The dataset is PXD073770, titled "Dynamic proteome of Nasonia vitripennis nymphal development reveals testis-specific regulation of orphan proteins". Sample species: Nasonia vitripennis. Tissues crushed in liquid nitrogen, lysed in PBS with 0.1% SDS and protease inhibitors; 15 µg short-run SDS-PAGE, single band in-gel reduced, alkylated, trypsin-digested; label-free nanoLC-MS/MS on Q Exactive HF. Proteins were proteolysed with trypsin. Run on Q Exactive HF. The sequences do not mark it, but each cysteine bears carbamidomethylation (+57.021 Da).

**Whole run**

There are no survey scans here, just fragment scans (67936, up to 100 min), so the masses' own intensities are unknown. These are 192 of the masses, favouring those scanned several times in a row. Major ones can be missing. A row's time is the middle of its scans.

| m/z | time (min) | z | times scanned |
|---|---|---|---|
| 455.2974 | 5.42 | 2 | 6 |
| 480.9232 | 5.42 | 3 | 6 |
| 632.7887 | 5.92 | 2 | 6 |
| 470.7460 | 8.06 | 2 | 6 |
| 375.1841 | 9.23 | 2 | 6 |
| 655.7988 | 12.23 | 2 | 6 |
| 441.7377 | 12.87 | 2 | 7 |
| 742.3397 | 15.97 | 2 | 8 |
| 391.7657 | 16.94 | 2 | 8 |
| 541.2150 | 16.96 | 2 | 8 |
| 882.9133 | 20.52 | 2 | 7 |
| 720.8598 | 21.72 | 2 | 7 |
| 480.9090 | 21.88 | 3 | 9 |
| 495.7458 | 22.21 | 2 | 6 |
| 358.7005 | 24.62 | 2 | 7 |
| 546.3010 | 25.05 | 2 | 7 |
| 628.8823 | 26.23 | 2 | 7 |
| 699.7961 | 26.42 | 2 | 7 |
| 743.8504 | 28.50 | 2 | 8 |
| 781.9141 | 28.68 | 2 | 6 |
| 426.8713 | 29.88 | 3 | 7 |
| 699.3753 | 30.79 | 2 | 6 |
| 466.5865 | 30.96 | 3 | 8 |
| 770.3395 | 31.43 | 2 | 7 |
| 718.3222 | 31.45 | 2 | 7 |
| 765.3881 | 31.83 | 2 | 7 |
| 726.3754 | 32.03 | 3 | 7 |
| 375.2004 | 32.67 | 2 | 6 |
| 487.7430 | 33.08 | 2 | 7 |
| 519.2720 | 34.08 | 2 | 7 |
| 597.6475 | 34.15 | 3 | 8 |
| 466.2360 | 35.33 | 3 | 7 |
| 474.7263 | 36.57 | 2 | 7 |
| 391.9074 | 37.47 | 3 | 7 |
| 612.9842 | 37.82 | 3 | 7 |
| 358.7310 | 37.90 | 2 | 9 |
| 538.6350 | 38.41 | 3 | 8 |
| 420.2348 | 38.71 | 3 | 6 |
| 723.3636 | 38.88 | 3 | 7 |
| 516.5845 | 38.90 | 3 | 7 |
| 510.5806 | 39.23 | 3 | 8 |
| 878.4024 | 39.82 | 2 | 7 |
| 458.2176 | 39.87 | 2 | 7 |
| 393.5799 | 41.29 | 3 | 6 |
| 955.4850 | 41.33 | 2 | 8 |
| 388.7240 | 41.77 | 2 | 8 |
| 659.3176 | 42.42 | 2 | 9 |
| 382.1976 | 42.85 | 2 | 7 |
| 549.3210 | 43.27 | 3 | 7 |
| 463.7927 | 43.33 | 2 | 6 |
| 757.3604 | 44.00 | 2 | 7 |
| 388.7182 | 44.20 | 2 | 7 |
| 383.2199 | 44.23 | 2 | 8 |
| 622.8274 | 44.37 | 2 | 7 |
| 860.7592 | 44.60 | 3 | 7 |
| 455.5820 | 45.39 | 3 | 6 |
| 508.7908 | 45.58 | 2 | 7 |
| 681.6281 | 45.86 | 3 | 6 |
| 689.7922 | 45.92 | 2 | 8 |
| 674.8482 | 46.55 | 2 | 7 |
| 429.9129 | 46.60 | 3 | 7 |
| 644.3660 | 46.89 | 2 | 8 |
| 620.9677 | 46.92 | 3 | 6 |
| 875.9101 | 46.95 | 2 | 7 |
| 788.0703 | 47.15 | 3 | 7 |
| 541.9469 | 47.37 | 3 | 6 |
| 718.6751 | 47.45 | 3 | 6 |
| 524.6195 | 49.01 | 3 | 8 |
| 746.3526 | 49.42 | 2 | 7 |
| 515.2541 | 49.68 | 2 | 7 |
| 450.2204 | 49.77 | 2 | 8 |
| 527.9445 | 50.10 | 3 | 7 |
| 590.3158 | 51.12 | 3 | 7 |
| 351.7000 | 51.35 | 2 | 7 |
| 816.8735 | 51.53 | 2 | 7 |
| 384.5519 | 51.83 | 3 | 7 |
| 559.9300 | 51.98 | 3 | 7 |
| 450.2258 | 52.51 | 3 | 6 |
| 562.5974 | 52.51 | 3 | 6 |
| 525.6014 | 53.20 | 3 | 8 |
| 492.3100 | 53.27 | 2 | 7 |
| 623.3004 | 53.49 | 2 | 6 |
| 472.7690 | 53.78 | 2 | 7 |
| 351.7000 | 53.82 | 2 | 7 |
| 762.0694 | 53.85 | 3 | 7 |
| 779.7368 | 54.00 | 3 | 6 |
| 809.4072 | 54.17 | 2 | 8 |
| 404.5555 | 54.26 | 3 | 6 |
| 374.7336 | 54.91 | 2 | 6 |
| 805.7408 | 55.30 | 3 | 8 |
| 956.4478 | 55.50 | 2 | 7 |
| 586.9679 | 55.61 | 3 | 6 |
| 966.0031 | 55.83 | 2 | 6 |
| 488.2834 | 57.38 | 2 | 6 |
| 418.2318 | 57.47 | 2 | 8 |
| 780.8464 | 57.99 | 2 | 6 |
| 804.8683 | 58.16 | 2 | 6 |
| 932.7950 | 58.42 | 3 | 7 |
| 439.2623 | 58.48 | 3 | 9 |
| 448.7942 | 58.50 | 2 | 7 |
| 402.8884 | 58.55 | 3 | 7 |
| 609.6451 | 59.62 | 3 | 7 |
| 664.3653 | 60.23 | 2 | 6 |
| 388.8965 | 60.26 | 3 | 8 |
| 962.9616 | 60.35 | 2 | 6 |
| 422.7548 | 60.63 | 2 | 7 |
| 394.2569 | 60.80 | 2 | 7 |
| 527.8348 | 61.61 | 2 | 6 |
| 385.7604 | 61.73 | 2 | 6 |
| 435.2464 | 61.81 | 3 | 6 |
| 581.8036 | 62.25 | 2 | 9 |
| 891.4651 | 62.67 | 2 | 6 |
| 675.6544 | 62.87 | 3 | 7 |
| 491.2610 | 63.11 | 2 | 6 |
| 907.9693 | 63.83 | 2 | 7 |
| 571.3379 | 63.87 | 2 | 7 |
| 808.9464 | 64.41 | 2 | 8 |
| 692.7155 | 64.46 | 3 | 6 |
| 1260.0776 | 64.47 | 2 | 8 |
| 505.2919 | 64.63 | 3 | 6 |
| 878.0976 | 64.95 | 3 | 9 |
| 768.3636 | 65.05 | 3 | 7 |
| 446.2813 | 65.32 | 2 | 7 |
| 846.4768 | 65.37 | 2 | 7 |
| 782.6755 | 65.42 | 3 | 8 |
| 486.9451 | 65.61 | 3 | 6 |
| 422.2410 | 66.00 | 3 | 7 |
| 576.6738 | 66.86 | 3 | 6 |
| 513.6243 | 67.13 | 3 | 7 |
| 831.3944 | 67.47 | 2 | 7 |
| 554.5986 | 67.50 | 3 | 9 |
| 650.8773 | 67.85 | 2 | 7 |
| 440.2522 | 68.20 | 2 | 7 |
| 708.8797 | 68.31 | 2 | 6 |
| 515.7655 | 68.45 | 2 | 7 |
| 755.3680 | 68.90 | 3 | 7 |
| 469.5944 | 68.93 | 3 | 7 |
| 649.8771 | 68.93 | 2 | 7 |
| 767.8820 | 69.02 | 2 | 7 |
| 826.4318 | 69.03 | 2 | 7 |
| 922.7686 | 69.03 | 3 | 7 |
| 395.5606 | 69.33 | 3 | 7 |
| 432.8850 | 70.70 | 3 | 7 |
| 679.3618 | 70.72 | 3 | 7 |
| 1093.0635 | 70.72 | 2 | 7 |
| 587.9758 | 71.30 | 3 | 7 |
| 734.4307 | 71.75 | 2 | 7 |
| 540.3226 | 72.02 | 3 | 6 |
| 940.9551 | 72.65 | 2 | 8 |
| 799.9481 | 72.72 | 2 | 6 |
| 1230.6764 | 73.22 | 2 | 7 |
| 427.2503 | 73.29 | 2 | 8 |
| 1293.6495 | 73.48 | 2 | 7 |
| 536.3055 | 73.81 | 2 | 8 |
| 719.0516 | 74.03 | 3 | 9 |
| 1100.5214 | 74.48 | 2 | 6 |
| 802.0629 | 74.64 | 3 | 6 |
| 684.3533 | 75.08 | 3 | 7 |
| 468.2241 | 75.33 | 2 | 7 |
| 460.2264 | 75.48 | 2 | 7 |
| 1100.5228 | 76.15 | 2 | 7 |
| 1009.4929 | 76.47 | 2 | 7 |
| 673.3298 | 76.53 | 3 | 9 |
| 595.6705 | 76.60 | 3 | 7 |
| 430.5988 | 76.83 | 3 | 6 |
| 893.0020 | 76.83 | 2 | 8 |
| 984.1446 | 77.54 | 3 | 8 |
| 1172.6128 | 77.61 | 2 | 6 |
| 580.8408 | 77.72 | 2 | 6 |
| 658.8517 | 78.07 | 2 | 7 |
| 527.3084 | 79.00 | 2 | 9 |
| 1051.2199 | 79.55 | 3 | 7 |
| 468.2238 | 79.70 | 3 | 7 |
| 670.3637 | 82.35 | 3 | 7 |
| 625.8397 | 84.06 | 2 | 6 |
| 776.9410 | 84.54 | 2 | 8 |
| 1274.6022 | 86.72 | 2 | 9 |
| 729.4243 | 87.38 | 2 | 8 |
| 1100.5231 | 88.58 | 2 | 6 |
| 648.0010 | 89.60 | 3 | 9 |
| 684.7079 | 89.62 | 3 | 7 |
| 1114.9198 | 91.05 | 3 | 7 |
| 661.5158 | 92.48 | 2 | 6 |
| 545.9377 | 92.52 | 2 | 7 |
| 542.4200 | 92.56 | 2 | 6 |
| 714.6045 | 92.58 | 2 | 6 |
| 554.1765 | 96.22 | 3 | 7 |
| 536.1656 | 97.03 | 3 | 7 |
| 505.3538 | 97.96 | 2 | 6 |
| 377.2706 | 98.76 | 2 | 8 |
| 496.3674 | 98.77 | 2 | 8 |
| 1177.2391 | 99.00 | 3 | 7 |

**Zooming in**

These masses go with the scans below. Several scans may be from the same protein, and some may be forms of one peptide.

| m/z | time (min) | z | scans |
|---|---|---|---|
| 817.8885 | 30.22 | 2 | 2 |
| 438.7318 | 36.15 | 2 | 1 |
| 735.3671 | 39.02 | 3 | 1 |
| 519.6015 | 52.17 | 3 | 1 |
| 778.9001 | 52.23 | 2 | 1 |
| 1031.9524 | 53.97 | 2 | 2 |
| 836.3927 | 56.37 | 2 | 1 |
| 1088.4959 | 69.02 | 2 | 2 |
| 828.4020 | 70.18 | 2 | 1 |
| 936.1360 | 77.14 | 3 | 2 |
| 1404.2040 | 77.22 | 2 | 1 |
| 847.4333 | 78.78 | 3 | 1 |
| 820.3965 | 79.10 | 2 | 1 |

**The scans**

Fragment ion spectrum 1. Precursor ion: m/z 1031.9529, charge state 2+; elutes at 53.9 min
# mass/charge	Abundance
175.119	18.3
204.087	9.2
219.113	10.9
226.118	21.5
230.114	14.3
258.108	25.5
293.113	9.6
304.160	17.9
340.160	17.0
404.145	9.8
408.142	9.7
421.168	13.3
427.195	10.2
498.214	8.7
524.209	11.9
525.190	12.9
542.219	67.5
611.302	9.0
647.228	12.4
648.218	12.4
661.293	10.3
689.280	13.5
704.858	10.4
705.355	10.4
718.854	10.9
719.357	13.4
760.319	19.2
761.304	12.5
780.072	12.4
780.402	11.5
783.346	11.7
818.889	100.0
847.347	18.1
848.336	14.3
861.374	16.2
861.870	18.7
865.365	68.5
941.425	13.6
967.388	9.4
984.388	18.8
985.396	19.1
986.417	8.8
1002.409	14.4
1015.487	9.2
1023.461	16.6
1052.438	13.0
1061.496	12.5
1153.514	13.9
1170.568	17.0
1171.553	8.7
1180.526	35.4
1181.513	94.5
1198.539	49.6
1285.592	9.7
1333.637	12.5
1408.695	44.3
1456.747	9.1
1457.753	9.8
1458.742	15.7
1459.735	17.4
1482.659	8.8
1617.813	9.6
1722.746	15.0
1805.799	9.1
Interpreted peaks:
ion	m/z
y10	1061.496
y12	1285.592
y16	1805.799
b2	258.108
b3	421.168
b7	865.365
b8	1002.409
b10	1198.539
b3-NH3	404.145
b5-H2O	647.228
b5-NH3	648.218
b6-H2O	760.319
b6-NH3	761.304
b7-H2O	847.347
b7-NH3	848.336
b8-H2O	984.388
b8-NH3	985.396
b10-H2O	1180.526
b10-NH3	1181.513
b15-NH3	1722.746
b15-H2O^2	861.374
b15-NH3^2	861.870
a2	230.114
FA internal	219.113
PQ internal	226.118
EY internal	293.113
PQN internal	340.160
YED internal	408.142
PQNS internal	427.195
PQNSD internal	542.219
Putative peptide: QEYEDISHPVPQNSDFAS - 0.85
From: Uncharacterized protein (100120541, A0A7M7G5J8)

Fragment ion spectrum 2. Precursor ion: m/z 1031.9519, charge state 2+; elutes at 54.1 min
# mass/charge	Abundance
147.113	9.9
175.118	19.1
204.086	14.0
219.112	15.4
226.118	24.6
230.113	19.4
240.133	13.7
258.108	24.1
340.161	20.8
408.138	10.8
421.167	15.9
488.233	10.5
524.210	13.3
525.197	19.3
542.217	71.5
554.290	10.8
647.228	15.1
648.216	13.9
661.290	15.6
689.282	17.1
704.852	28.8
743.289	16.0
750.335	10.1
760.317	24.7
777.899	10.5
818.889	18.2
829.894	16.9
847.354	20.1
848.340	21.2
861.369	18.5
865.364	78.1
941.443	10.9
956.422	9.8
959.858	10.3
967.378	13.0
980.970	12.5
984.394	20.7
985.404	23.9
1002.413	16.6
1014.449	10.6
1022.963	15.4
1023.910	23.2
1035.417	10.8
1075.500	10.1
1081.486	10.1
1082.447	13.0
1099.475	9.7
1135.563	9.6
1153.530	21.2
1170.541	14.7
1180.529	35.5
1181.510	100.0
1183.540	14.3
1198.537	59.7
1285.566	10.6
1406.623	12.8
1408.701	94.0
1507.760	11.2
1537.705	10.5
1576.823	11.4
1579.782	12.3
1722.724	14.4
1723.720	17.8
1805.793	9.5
The same precursor as scan 1 and at about the same time. Shared peaks include scan 1's b2, b3, b7, b8, b10, y12 and y16.
Interpreted peaks:
ion	m/z
y12	1285.566
y16	1805.793
b2	258.108
b3	421.167
b7	865.364
b8	1002.413
b9	1099.475
b10	1198.537
b13	1537.705
b5-H2O	647.228
b5-NH3	648.216
b6-H2O	760.317
b7-H2O	847.354
b7-NH3	848.340
b8-H2O	984.394
b8-NH3	985.404
b9-NH3	1082.447
b10-H2O	1180.529
b10-NH3	1181.510
b12-NH3	1406.623
b15-NH3	1722.724
b15-H2O^2	861.369
a2	230.113
a10	1170.541
precursor-H2O^2	1022.963
FA internal	219.112
PQ internal	226.118
PQN internal	340.161
YED internal	408.138
PQNSD internal	542.217
b15-NH3 isotope	1723.720
Putative peptide: QEYEDISHPVPQNSDFAS - 0.90
From: Uncharacterized protein (100120541, A0A7M7G5J8)

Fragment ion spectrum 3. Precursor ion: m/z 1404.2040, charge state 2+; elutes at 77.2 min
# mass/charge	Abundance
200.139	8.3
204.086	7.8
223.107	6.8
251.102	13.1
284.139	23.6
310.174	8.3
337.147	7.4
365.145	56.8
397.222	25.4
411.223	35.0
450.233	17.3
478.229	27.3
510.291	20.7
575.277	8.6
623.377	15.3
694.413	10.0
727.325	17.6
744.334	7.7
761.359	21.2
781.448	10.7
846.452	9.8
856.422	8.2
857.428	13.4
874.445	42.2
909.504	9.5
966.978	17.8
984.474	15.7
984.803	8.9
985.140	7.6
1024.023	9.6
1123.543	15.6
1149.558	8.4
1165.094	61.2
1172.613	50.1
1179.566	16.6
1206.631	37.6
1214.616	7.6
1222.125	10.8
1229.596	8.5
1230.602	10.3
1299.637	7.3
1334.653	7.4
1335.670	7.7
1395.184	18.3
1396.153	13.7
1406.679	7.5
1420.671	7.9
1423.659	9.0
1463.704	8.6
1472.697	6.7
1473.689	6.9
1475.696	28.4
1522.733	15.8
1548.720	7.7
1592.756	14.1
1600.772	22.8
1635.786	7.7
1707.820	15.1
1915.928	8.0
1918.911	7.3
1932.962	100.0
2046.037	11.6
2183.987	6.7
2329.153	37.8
Interpreted peaks:
ion	m/z
y2	310.174
y3	411.223
y4	510.291
y5	623.377
y6	694.413
y7	781.448
y8	909.504
y11	1206.631
y14	1592.756
y15	1707.820
y17	1932.962
y17^2	966.978
y18	2046.037
y20	2329.153
y20^2	1165.094
b2	251.102
b3	365.145
b4	478.229
b5	575.277
b6	761.359
b7	874.445
b10	1214.616
b12	1472.697
b13	1600.772
b19	2183.987
y17-NH3	1915.928
b6-NH3	744.334
b7-H2O	856.422
b7-NH3	857.428
a2	223.107
a3	337.147
a4	450.233
a7	846.452
precursor-NH3^2	1395.184
PW internal	284.139
IPW internal	397.222
PKDEEQ internal	727.325
b12 isotope	1473.689
Putative peptide: SYNIPWLPKDEEQPAEQSALVTYK picked at isotope +1 - 0.99
From: Sodium/calcium exchanger membrane region domain-containing protein (A0A7M7GES8)

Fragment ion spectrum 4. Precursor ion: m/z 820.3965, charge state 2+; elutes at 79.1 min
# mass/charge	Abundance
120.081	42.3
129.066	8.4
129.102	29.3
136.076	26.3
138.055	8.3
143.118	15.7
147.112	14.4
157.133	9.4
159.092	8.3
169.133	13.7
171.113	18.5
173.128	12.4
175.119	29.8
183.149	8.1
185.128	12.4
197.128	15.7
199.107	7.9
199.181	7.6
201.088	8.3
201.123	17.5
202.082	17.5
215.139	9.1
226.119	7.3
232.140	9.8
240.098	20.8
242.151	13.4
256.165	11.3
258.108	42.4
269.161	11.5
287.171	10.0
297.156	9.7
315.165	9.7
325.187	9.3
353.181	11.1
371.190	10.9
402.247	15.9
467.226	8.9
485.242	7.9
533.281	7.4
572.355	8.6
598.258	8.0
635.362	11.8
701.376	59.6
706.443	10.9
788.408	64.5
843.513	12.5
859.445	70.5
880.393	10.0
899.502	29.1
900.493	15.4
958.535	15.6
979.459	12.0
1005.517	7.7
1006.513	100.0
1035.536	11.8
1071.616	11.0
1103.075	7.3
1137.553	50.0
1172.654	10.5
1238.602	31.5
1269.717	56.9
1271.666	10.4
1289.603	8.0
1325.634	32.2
Interpreted peaks:
ion	m/z
y1	175.119
y2	232.140
y4	402.247
y5	533.281
y7	701.376
y8	788.408
y9	859.445
y10	1006.513
y11	1137.553
y12	1238.602
y13	1325.634
b3	202.082
b4	315.165
b4-H2O	297.156
a4	287.171
GL-CO internal	143.118
GL internal	171.113
SL-CO internal	173.128
SL internal	201.123
immonium F	120.081
Putative peptide: GGSLSTMFASPAMGLGR - 0.99
From: Uncharacterized protein (100120541, A0A7M7G5J8)

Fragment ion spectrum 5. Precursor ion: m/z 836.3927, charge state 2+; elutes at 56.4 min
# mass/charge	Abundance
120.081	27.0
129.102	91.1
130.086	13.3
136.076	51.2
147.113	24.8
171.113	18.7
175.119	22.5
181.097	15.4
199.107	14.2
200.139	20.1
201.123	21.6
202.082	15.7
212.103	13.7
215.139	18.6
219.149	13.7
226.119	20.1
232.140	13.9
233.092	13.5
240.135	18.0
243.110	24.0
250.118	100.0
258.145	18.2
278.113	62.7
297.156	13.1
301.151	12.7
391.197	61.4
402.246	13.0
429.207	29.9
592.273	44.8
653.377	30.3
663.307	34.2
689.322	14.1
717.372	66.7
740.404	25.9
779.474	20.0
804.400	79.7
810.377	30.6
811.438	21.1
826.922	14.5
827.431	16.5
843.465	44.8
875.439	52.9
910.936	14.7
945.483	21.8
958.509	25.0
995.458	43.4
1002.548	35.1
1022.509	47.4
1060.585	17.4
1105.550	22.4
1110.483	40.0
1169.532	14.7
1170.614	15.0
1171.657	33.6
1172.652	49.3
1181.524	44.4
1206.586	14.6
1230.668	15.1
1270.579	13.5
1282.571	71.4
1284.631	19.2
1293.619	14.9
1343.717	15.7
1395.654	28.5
Against scan 4, this peptide measures about 31.99 Da heavier. Recurring here: that scan's b3, y1, y2 and y4. Moved by the same mass: that scan's y11 to 1169.532, y12 to 1270.579.
Interpreted peaks:
ion	m/z
y1	175.119
y2	232.140
y4	402.246
y7	717.372
y8	804.400
y9	875.439
y10	1022.509
y11	1169.532
y12	1270.579
b3	202.082
y7-CH4SO	653.377
y8-CH4SO	740.404
y9-CH4SO	811.438
y10-CH4SO	958.509
y11-CH4SO	1105.550
y12-CH4SO	1206.586
y13-CH4SO	1293.619
b4-H2O	297.156
GSL-H2O internal	240.135
GSL internal	258.145
immonium F	120.081
Putative peptide: GGSLSTM[Oxidation]FASPAM[Oxidation]GLGR - 0.99
From: Uncharacterized protein (100120541, A0A7M7G5J8)

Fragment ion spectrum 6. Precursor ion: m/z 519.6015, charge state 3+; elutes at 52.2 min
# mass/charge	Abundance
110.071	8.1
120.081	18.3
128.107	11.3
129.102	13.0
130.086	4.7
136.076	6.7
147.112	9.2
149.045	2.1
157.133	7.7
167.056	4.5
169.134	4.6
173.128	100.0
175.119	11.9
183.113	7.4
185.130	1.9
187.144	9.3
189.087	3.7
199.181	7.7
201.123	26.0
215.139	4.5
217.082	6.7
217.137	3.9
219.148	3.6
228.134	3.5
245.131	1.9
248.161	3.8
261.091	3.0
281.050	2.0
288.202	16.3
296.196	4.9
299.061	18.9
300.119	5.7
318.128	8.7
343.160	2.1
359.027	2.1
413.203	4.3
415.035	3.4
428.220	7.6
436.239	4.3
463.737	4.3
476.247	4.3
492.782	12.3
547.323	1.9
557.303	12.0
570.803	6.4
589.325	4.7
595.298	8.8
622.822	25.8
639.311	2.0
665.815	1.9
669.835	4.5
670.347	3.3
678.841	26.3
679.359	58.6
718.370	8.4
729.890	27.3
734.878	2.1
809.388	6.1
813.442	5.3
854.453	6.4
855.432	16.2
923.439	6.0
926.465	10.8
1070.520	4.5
Interpreted peaks:
ion	m/z
y1	147.112
y2	248.161
y4	476.247
y5	589.325
y6	718.370
y7	855.432
y7^2	428.220
y8	926.465
y8^2	463.737
y10^2	570.803
y12^2	678.841
b2	201.123
y1-H2O	129.102
y1-NH3	130.086
y12-H2O^2	669.835
b2-H2O	183.113
a2	173.128
SET-H2O internal	300.119
SET internal	318.128
immonium H	110.071
Putative peptide: SLSETLAHELNNTK - 0.99
From: Farnesol dehydrogenase-like (100117099, A0A7M7G275)

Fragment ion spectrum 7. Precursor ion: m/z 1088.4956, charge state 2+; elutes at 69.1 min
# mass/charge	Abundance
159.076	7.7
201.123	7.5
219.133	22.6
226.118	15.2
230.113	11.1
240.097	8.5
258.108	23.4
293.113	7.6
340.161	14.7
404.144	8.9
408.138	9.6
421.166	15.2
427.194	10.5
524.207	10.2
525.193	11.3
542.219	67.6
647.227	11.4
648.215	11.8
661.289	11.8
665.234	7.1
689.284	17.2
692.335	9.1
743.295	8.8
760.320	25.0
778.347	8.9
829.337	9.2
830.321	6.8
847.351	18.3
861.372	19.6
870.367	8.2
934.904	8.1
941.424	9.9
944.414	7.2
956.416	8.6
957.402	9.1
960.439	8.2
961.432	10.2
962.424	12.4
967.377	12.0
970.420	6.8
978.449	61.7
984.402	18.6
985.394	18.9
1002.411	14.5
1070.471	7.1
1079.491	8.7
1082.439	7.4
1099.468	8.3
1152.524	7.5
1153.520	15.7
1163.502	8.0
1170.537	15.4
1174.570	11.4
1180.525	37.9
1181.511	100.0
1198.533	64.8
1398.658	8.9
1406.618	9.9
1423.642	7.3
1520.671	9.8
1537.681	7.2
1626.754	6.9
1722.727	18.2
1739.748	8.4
Compared with scan 1, the neutral mass is about 113.09 Da heavier. The peaks in common include that scan's b2, b3, b8 and b10. Moved by the same mass: that scan's y10 to 1174.570 (y11 here), y12 to 1398.658 (y13 here).
Interpreted peaks:
ion	m/z
y2	219.133
y9	978.449
y11	1174.570
y13	1398.658
y15	1626.754
b2	258.108
b3	421.166
b5	665.234
b8	1002.411
b9	1099.468
b10	1198.533
b12	1423.642
b13	1537.681
b15	1739.748
b15^2	870.367
y2-H2O	201.123
y9-H2O	960.439
y9-NH3	961.432
b2-H2O	240.097
b3-NH3	404.144
b5-H2O	647.227
b5-NH3	648.215
b6-H2O	760.320
b7-H2O	847.351
b8-H2O	984.402
b8-NH3	985.394
b9-NH3	1082.439
b10-H2O	1180.525
b10-NH3	1181.511
b12-NH3	1406.618
b13-NH3	1520.671
b15-NH3	1722.727
b15-H2O^2	861.372
b16-H2O^2	934.904
b17-H2O^2	970.420
a2	230.113
a10	1170.537
precursor-H2O^2	1079.491
AS internal	159.076
PQ internal	226.118
EY internal	293.113
PQN internal	340.161
YED internal	408.138
PQNS internal	427.194
PQNSD internal	542.219
PQNSDF internal	689.284
Putative peptide: QEYEDISHPVPQNSDFASI - 0.99
From: Uncharacterized protein (100120541, A0A7M7G5J8)

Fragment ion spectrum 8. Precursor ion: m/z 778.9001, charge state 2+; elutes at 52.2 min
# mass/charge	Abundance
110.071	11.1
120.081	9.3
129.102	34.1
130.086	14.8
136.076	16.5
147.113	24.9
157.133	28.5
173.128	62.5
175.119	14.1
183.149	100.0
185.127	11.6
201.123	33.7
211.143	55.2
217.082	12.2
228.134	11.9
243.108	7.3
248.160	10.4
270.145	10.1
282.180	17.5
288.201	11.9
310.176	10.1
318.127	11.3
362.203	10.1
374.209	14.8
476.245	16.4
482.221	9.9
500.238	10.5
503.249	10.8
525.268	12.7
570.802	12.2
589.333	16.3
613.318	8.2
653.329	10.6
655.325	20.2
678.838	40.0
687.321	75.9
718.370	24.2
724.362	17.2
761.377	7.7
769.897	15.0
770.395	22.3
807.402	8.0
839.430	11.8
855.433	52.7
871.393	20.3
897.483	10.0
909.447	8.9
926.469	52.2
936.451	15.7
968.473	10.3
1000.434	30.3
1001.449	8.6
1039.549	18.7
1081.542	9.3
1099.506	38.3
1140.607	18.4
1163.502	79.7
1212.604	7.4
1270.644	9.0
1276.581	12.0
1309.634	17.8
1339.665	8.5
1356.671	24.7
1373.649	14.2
Same neutral mass as scan 6, at another charge and at about the same time. Shared peaks include scan 6's y2, y4, y5, y6, y7, y8, y10^2 and y12^2.
Interpreted peaks:
ion	m/z
y1	147.113
y2	248.160
y3	362.203
y4	476.245
y5	589.333
y6	718.370
y7	855.433
y8	926.469
y9	1039.549
y10	1140.607
y10^2	570.802
y12	1356.671
y12^2	678.838
b2	201.123
b8	839.430
b9	968.473
b10	1081.542
b12	1309.634
b12^2	655.325
y1-H2O	129.102
y1-NH3	130.086
y8-NH3	909.447
y12-NH3	1339.665
b3-H2O	270.145
b5-H2O	500.238
b6-H2O	613.318
a2	173.128
precursor-H2O^2	769.897
precursor-NH3^2	770.395
SE internal	217.082
LN internal	228.134
SET internal	318.127
immonium H	110.071
Putative peptide: SLSETLAHELNNTK - 0.99
From: Farnesol dehydrogenase-like (100117099, A0A7M7G275)
Further peaks fit a co-eluting peptide: ALPIYEM[Oxidation]AQNTYK/2 at m/z 779.38, with b2 185.127, b3 282.180, y2 310.176, y4 525.268, y5 653.329, y6 724.362, y7 871.393, y8 1000.434, y9 1163.502, y10 1276.581

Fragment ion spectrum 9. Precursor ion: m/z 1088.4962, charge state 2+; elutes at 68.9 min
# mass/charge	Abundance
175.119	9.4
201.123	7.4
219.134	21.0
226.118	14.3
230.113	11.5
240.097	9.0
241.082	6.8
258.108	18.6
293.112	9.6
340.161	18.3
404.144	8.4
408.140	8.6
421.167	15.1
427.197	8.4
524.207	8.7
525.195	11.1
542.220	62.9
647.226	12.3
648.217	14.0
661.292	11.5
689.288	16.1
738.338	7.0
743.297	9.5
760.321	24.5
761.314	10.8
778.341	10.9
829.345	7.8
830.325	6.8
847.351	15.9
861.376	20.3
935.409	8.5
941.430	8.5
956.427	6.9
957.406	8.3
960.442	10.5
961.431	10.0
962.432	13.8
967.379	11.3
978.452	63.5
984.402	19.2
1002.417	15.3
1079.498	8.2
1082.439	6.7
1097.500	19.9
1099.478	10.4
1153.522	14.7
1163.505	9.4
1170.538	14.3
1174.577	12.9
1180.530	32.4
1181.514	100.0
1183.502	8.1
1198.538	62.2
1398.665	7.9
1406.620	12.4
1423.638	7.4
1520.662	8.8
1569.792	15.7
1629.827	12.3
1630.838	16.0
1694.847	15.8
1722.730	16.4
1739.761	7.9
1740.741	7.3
The same precursor as scan 7 and at about the same time. Recurring here: that scan's b9, b10, b12, b15, y2, y9, y11 and y13.
Interpreted peaks:
ion	m/z
y2	219.134
y9	978.452
y11	1174.577
y13	1398.665
b2	258.108
b3	421.167
b8	1002.417
b9	1099.478
b10	1198.538
b12	1423.638
b15	1739.761
y2-H2O	201.123
y9-H2O	960.442
y9-NH3	961.431
b2-H2O	240.097
b2-NH3	241.082
b3-NH3	404.144
b5-H2O	647.226
b5-NH3	648.217
b6-H2O	760.321
b7-H2O	847.351
b8-H2O	984.402
b9-NH3	1082.439
b10-H2O	1180.530
b10-NH3	1181.514
b12-NH3	1406.620
b13-NH3	1520.662
b15-NH3	1722.730
b15-H2O^2	861.376
b16-NH3^2	935.409
a2	230.113
a10	1170.538
precursor-H2O^2	1079.498
PQ internal	226.118
EY internal	293.112
PQN internal	340.161
YED internal	408.140
PQNS internal	427.197
PQNSD internal	542.220
PQNSDF internal	689.288
Putative peptide: QEYEDISHPVPQNSDFASI - 0.99
From: Uncharacterized protein (100120541, A0A7M7G5J8)

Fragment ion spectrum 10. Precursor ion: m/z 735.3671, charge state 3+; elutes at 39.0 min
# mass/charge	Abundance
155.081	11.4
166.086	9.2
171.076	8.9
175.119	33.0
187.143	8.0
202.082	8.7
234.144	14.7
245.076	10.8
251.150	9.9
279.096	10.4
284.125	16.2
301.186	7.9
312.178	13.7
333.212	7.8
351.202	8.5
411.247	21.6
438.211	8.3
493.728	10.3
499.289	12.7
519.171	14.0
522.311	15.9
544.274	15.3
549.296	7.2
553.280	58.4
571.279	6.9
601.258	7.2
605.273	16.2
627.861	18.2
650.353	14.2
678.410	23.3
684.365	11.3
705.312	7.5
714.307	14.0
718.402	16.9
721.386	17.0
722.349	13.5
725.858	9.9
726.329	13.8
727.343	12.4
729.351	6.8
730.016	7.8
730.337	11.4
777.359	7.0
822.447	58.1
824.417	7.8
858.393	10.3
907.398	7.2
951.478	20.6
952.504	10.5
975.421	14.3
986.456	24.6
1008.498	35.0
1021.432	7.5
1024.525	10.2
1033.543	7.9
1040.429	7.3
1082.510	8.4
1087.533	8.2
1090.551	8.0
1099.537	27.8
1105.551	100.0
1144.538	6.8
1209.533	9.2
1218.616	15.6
Interpreted peaks:
ion	m/z
y3	301.186
y5	549.296
y6	650.353
y7	721.386
y9	951.478
y10	1008.498
y11	1105.551
y11^2	553.280
b6	601.258
b7	729.351
b8	858.393
b9	986.456
b9^2	493.728
b10	1099.537
y11-H2O	1087.533
y11-H2O^2	544.274
b10-NH3	1082.510
PG internal	155.081
PGE internal	284.125
KEQL internal	499.289
Putative peptide: ASQEGQKEQLPGETATTFGPK - 0.99
From: Sodium/calcium exchanger membrane region domain-containing protein (A0A7M7GES8)

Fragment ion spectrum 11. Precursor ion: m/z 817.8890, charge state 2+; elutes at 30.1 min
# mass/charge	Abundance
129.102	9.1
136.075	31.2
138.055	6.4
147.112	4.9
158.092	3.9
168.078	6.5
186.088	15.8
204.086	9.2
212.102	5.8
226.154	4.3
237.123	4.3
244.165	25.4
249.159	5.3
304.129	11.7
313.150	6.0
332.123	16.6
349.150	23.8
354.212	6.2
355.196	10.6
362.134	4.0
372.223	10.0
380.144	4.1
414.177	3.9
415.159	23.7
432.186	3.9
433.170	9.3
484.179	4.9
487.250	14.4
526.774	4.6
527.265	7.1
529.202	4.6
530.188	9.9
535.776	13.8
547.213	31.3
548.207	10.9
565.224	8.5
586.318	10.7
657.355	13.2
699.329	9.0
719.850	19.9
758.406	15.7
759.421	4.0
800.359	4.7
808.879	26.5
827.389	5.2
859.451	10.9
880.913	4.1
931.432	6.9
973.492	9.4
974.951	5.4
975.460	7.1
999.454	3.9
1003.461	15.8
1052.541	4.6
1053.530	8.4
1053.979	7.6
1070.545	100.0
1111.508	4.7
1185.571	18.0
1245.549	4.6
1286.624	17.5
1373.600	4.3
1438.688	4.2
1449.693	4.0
Interpreted peaks:
ion	m/z
y1	147.112
y2	244.165
y3	372.223
y4	487.250
y5	586.318
y6	657.355
y7	758.406
y8	859.451
y9	973.492
y10	1070.545
y10^2	535.776
y11	1185.571
y12	1286.624
y13	1449.693
b2	186.088
b3	349.150
b5	565.224
y1-H2O	129.102
y2-H2O	226.154
y3-H2O	354.212
y3-NH3	355.196
y10-H2O	1052.541
y10-H2O^2	526.774
y10-NH3^2	527.265
b2-H2O	168.078
b3-NH3	332.123
b4-H2O	432.186
b4-NH3	433.170
b5-H2O	547.213
b13-H2O	1373.600
a2	158.092
precursor-H2O^2	808.879
PN internal	212.102
PNT internal	313.150
YTD-H2O internal	362.134
YTD internal	380.144
immonium Y	136.075
Putative peptide: QGYTDPNTTAVDQPK - 0.99
From: Sodium/calcium exchanger membrane region domain-containing protein (A0A7M7GES8)

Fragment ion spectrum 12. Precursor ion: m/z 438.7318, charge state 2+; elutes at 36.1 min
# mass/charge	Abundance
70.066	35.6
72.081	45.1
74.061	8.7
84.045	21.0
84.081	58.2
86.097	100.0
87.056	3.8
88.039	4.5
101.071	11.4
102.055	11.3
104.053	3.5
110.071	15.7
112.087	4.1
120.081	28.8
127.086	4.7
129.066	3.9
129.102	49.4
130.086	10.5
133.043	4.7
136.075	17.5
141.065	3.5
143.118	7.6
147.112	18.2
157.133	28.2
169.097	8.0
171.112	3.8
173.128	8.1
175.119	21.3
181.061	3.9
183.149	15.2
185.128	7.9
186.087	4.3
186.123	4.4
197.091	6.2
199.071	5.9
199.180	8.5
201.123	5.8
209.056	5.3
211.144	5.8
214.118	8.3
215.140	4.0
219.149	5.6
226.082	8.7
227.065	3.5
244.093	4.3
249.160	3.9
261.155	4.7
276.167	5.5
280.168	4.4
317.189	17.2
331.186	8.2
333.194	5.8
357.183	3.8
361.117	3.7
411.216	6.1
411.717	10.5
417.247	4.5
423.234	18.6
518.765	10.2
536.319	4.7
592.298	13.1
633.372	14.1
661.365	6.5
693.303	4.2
Interpreted peaks:
ion	m/z
y1	175.119
y2	276.167
y3	423.234
y4	536.319
y5	633.372
y5^2	317.189
b2	244.093
b2-H2O	226.082
b2-NH3	227.065
a1	102.055
immonium P	70.066
immonium T	74.061
immonium E-H2O	84.045
immonium L/I	86.097
immonium N	87.056
immonium R-NH3	112.087
immonium F	120.081
Putative peptide: ENPIFTR - 0.98
From: alpha-glucosidase (A0A7M7QCG0)

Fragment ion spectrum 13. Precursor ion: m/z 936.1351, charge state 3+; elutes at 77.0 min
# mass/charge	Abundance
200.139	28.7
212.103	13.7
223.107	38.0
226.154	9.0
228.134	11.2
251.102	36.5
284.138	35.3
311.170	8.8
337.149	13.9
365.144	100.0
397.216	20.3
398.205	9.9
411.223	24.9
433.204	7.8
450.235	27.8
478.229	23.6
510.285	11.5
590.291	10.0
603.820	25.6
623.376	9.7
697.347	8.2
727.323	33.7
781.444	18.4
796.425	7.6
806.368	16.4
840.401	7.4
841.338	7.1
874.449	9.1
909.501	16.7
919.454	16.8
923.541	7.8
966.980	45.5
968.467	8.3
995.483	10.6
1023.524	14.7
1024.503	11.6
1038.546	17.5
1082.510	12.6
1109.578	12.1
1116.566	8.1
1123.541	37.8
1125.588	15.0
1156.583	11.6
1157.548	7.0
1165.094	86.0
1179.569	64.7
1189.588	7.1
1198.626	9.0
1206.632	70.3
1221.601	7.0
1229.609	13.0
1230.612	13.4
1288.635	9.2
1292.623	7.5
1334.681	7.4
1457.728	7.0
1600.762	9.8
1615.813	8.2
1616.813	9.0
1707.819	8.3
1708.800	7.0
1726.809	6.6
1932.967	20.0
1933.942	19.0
Interpreted peaks:
ion	m/z
y3	411.223
y4	510.285
y5	623.376
y7	781.444
y8	909.501
y9	1038.546
y10	1109.578
y11	1206.632
y11^2	603.820
y12	1334.681
y15	1707.819
y17	1932.967
y17^2	966.980
y18^2	1023.524
y19^2	1116.566
y20^2	1165.094
b2	251.102
b3	365.144
b4	478.229
b7	874.449
b13	1600.762
y20-NH3^2	1156.583
b14-H2O^2	840.401
a2	223.107
a3	337.149
a4	450.235
PK internal	226.154
NI internal	228.134
PW internal	284.138
PKDEEQ internal	727.323
Putative peptide: SYNIPWLPKDEEQPAEQSALVTYK - 0.99
From: Sodium/calcium exchanger membrane region domain-containing protein (A0A7M7GES8)
Further peaks fit a co-eluting peptide: AKIELSSSQQTDINLPYLTMDASGPK/3 at m/z 936.48, with b2 200.139, y8 806.368, y9 919.454, y10 1082.510, y11 1179.569, b12 1288.635

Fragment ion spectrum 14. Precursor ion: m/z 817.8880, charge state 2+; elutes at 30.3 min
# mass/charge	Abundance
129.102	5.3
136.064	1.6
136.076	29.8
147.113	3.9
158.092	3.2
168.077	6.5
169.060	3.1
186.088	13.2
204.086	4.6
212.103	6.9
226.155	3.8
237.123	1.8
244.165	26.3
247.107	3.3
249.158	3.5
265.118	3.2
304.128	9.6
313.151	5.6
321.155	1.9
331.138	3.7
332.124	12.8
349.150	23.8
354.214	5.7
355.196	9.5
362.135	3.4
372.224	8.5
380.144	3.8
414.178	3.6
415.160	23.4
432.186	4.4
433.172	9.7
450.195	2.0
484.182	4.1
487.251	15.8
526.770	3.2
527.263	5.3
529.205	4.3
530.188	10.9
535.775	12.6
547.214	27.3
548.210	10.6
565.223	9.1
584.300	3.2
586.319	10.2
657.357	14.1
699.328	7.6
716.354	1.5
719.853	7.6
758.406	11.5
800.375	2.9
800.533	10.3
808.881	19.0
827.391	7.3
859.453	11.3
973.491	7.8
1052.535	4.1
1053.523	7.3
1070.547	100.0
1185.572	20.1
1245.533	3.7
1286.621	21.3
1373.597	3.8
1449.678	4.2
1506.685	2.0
The same precursor as scan 11 and at about the same time. The peaks in common include scan 11's y7, y8, y9, y10, y10^2, y11, y12 and y13.
Interpreted peaks:
ion	m/z
y1	147.113
y2	244.165
y3	372.224
y4	487.251
y5	586.319
y6	657.357
y7	758.406
y8	859.453
y9	973.491
y10	1070.547
y10^2	535.775
y11	1185.572
y12	1286.621
y13	1449.678
y14	1506.685
b2	186.088
b3	349.150
b4	450.195
b5	565.223
y1-H2O	129.102
y2-H2O	226.155
y3-H2O	354.214
y3-NH3	355.196
y10-H2O	1052.535
y10-NH3	1053.523
y10-H2O^2	526.770
y10-NH3^2	527.263
b2-H2O	168.077
b2-NH3	169.060
b3-H2O	331.138
b3-NH3	332.124
b4-H2O	432.186
b4-NH3	433.172
b5-H2O	547.214
b12-H2O	1245.533
b13-H2O	1373.597
a2	158.092
a3	321.155
precursor-H2O^2	808.881
PN internal	212.103
YT-CO internal	237.123
YT-H2O internal	247.107
YT internal	265.118
PNT internal	313.151
YTD-H2O internal	362.135
YTD internal	380.144
PNTTAV internal	584.300
immonium Y	136.076
Putative peptide: QGYTDPNTTAVDQPK - 0.99
From: Sodium/calcium exchanger membrane region domain-containing protein (A0A7M7GES8)

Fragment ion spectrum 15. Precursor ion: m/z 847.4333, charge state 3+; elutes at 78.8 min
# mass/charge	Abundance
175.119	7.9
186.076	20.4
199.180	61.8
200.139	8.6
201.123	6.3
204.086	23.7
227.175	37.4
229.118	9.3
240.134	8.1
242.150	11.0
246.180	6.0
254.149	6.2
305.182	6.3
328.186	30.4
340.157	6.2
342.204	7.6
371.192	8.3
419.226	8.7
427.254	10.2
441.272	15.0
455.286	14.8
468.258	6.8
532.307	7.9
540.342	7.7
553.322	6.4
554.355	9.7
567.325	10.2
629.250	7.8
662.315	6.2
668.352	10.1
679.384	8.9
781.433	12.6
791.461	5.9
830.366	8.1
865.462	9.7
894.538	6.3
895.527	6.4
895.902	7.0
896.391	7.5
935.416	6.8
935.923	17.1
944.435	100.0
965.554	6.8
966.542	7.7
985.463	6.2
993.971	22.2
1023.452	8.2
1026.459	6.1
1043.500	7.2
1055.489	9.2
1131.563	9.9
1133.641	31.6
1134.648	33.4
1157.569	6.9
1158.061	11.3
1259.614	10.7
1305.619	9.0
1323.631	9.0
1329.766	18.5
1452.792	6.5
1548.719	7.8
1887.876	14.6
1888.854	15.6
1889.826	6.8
Interpreted peaks:
ion	m/z
y3	305.182
y4	419.226
y5	532.307
y6	679.384
y7	865.462
y9	1131.563
y10	1259.614
y13	1548.719
y15^2	895.902
y16	1887.876
y16^2	944.435
y17^2	993.971
y18^2	1043.500
y20^2	1157.569
b2	227.175
b4	455.286
b5	554.355
y2-H2O	200.139
y2-NH3	201.123
y14-NH3^2	830.366
y16-H2O^2	935.416
y16-NH3^2	935.923
y17-NH3^2	985.463
a2	199.180
LD internal	229.118
LDV internal	328.186
ILD internal	342.204
LDVV internal	427.254
ILDV internal	441.272
PNQSSD internal	629.250
y20^2 isotope	1158.061
Putative peptide: IILDVVPNQSSDQHEWFLNSAK - 0.99
From: alpha-glucosidase (A0A7M7QCG0)
Further peaks fit a co-eluting peptide: AAMEEFAAIKDQVPAAILDQHLR/3 at m/z 846.45, with y1 175.119, y4 553.322, y5 668.352, y6 781.433, y8 965.554, y10 1133.641, b12 1305.619

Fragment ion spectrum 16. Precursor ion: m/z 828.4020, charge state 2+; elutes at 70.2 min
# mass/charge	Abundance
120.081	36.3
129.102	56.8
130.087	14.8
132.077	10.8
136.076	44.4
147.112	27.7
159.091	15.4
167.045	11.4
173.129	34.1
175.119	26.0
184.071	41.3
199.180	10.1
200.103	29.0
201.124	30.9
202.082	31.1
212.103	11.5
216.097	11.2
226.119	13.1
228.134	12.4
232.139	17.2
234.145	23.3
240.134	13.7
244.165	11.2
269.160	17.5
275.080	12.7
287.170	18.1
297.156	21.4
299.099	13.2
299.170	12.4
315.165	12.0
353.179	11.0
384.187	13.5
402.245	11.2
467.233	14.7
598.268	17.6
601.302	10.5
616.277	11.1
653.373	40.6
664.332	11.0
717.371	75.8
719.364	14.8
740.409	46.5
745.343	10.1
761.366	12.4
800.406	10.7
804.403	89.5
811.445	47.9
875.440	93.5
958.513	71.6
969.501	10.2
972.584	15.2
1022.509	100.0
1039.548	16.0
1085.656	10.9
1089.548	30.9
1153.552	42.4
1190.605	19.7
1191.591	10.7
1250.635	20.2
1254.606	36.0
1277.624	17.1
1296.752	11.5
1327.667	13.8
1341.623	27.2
Against scan 5, the neutral mass is about 15.98 Da lighter. Shared peaks include scan 5's b3, y1, y2, y4, y7, y8, y9 and y10. Moved by the same mass: scan 5's y11 to 1153.552, y12 to 1254.606.
Interpreted peaks:
ion	m/z
y1	175.119
y2	232.139
y4	402.245
y7	717.371
y8	804.403
y9	875.440
y10	1022.509
y11	1153.552
y12	1254.606
y13	1341.623
b3	202.082
b4	315.165
y7-CH4SO	653.373
y8-CH4SO	740.409
y9-CH4SO	811.445
y10-CH4SO	958.513
y11-CH4SO	1089.548
y12-CH4SO	1190.605
y13-CH4SO	1277.624
b3-H2O	184.071
b4-H2O	297.156
b5-H2O	384.187
b7-H2O	616.277
a4	287.170
SL-CO internal	173.129
SL internal	201.124
GLG internal	228.134
immonium F	120.081
Putative peptide: GGSLSTMFASPAM[Oxidation]GLGR - 0.90
From: Uncharacterized protein (100120541, A0A7M7G5J8)

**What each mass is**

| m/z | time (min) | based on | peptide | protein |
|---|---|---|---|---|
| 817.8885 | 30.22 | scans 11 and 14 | QGYTDPNTTAVDQPK | Sodium/calcium exchanger membrane region domain-containing protein (A0A7M7GES8) |
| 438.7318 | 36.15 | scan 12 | ENPIFTR | alpha-glucosidase (A0A7M7QCG0) |
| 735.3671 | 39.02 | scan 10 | ASQEGQKEQLPGETATTFGPK | Sodium/calcium exchanger membrane region domain-containing protein (A0A7M7GES8) |
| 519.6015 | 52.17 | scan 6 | SLSETLAHELNNTK | Farnesol dehydrogenase-like (A0A7M7G275) |
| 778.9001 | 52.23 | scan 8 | SLSETLAHELNNTK | Farnesol dehydrogenase-like (A0A7M7G275) |
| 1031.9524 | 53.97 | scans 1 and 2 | QEYEDISHPVPQNSDFAS | Uncharacterized protein (A0A7M7G5J8) |
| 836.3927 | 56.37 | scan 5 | GGSLSTM[Oxidation]FASPAM[Oxidation]GLGR | Uncharacterized protein (A0A7M7G5J8) |
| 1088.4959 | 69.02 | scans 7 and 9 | QEYEDISHPVPQNSDFASI | Uncharacterized protein (A0A7M7G5J8) |
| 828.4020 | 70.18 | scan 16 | GGSLSTMFASPAM[Oxidation]GLGR | Uncharacterized protein (A0A7M7G5J8) |
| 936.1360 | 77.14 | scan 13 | SYNIPWLPKDEEQPAEQSALVTYK | Sodium/calcium exchanger membrane region domain-containing protein (A0A7M7GES8) |
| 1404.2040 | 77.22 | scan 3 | SYNIPWLPKDEEQPAEQSALVTYK picked at isotope +1 | Sodium/calcium exchanger membrane region domain-containing protein (A0A7M7GES8) |
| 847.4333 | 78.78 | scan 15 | IILDVVPNQSSDQHEWFLNSAK | alpha-glucosidase (A0A7M7QCG0) |
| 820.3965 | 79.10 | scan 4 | GGSLSTMFASPAMGLGR | Uncharacterized protein (A0A7M7G5J8) |

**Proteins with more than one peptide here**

- Scans 1, 2, 4, 5, 7, 9 and 16: 3 peptides of Uncharacterized protein (100120541, A0A7M7G5J8). These scans cover residues 118-153 of its 153 residues.
- Scans 3, 10, 11, 13 and 14: 3 peptides of Sodium/calcium exchanger membrane region domain-containing protein (A0A7M7GES8). These scans cover residues 83-103, 331-354 and 361-375 of its 687 residues.
- Scans 12 and 15: 2 peptides of alpha-glucosidase (A0A7M7QCG0). These scans cover residues 170-191 and 541-547 of its 731 residues.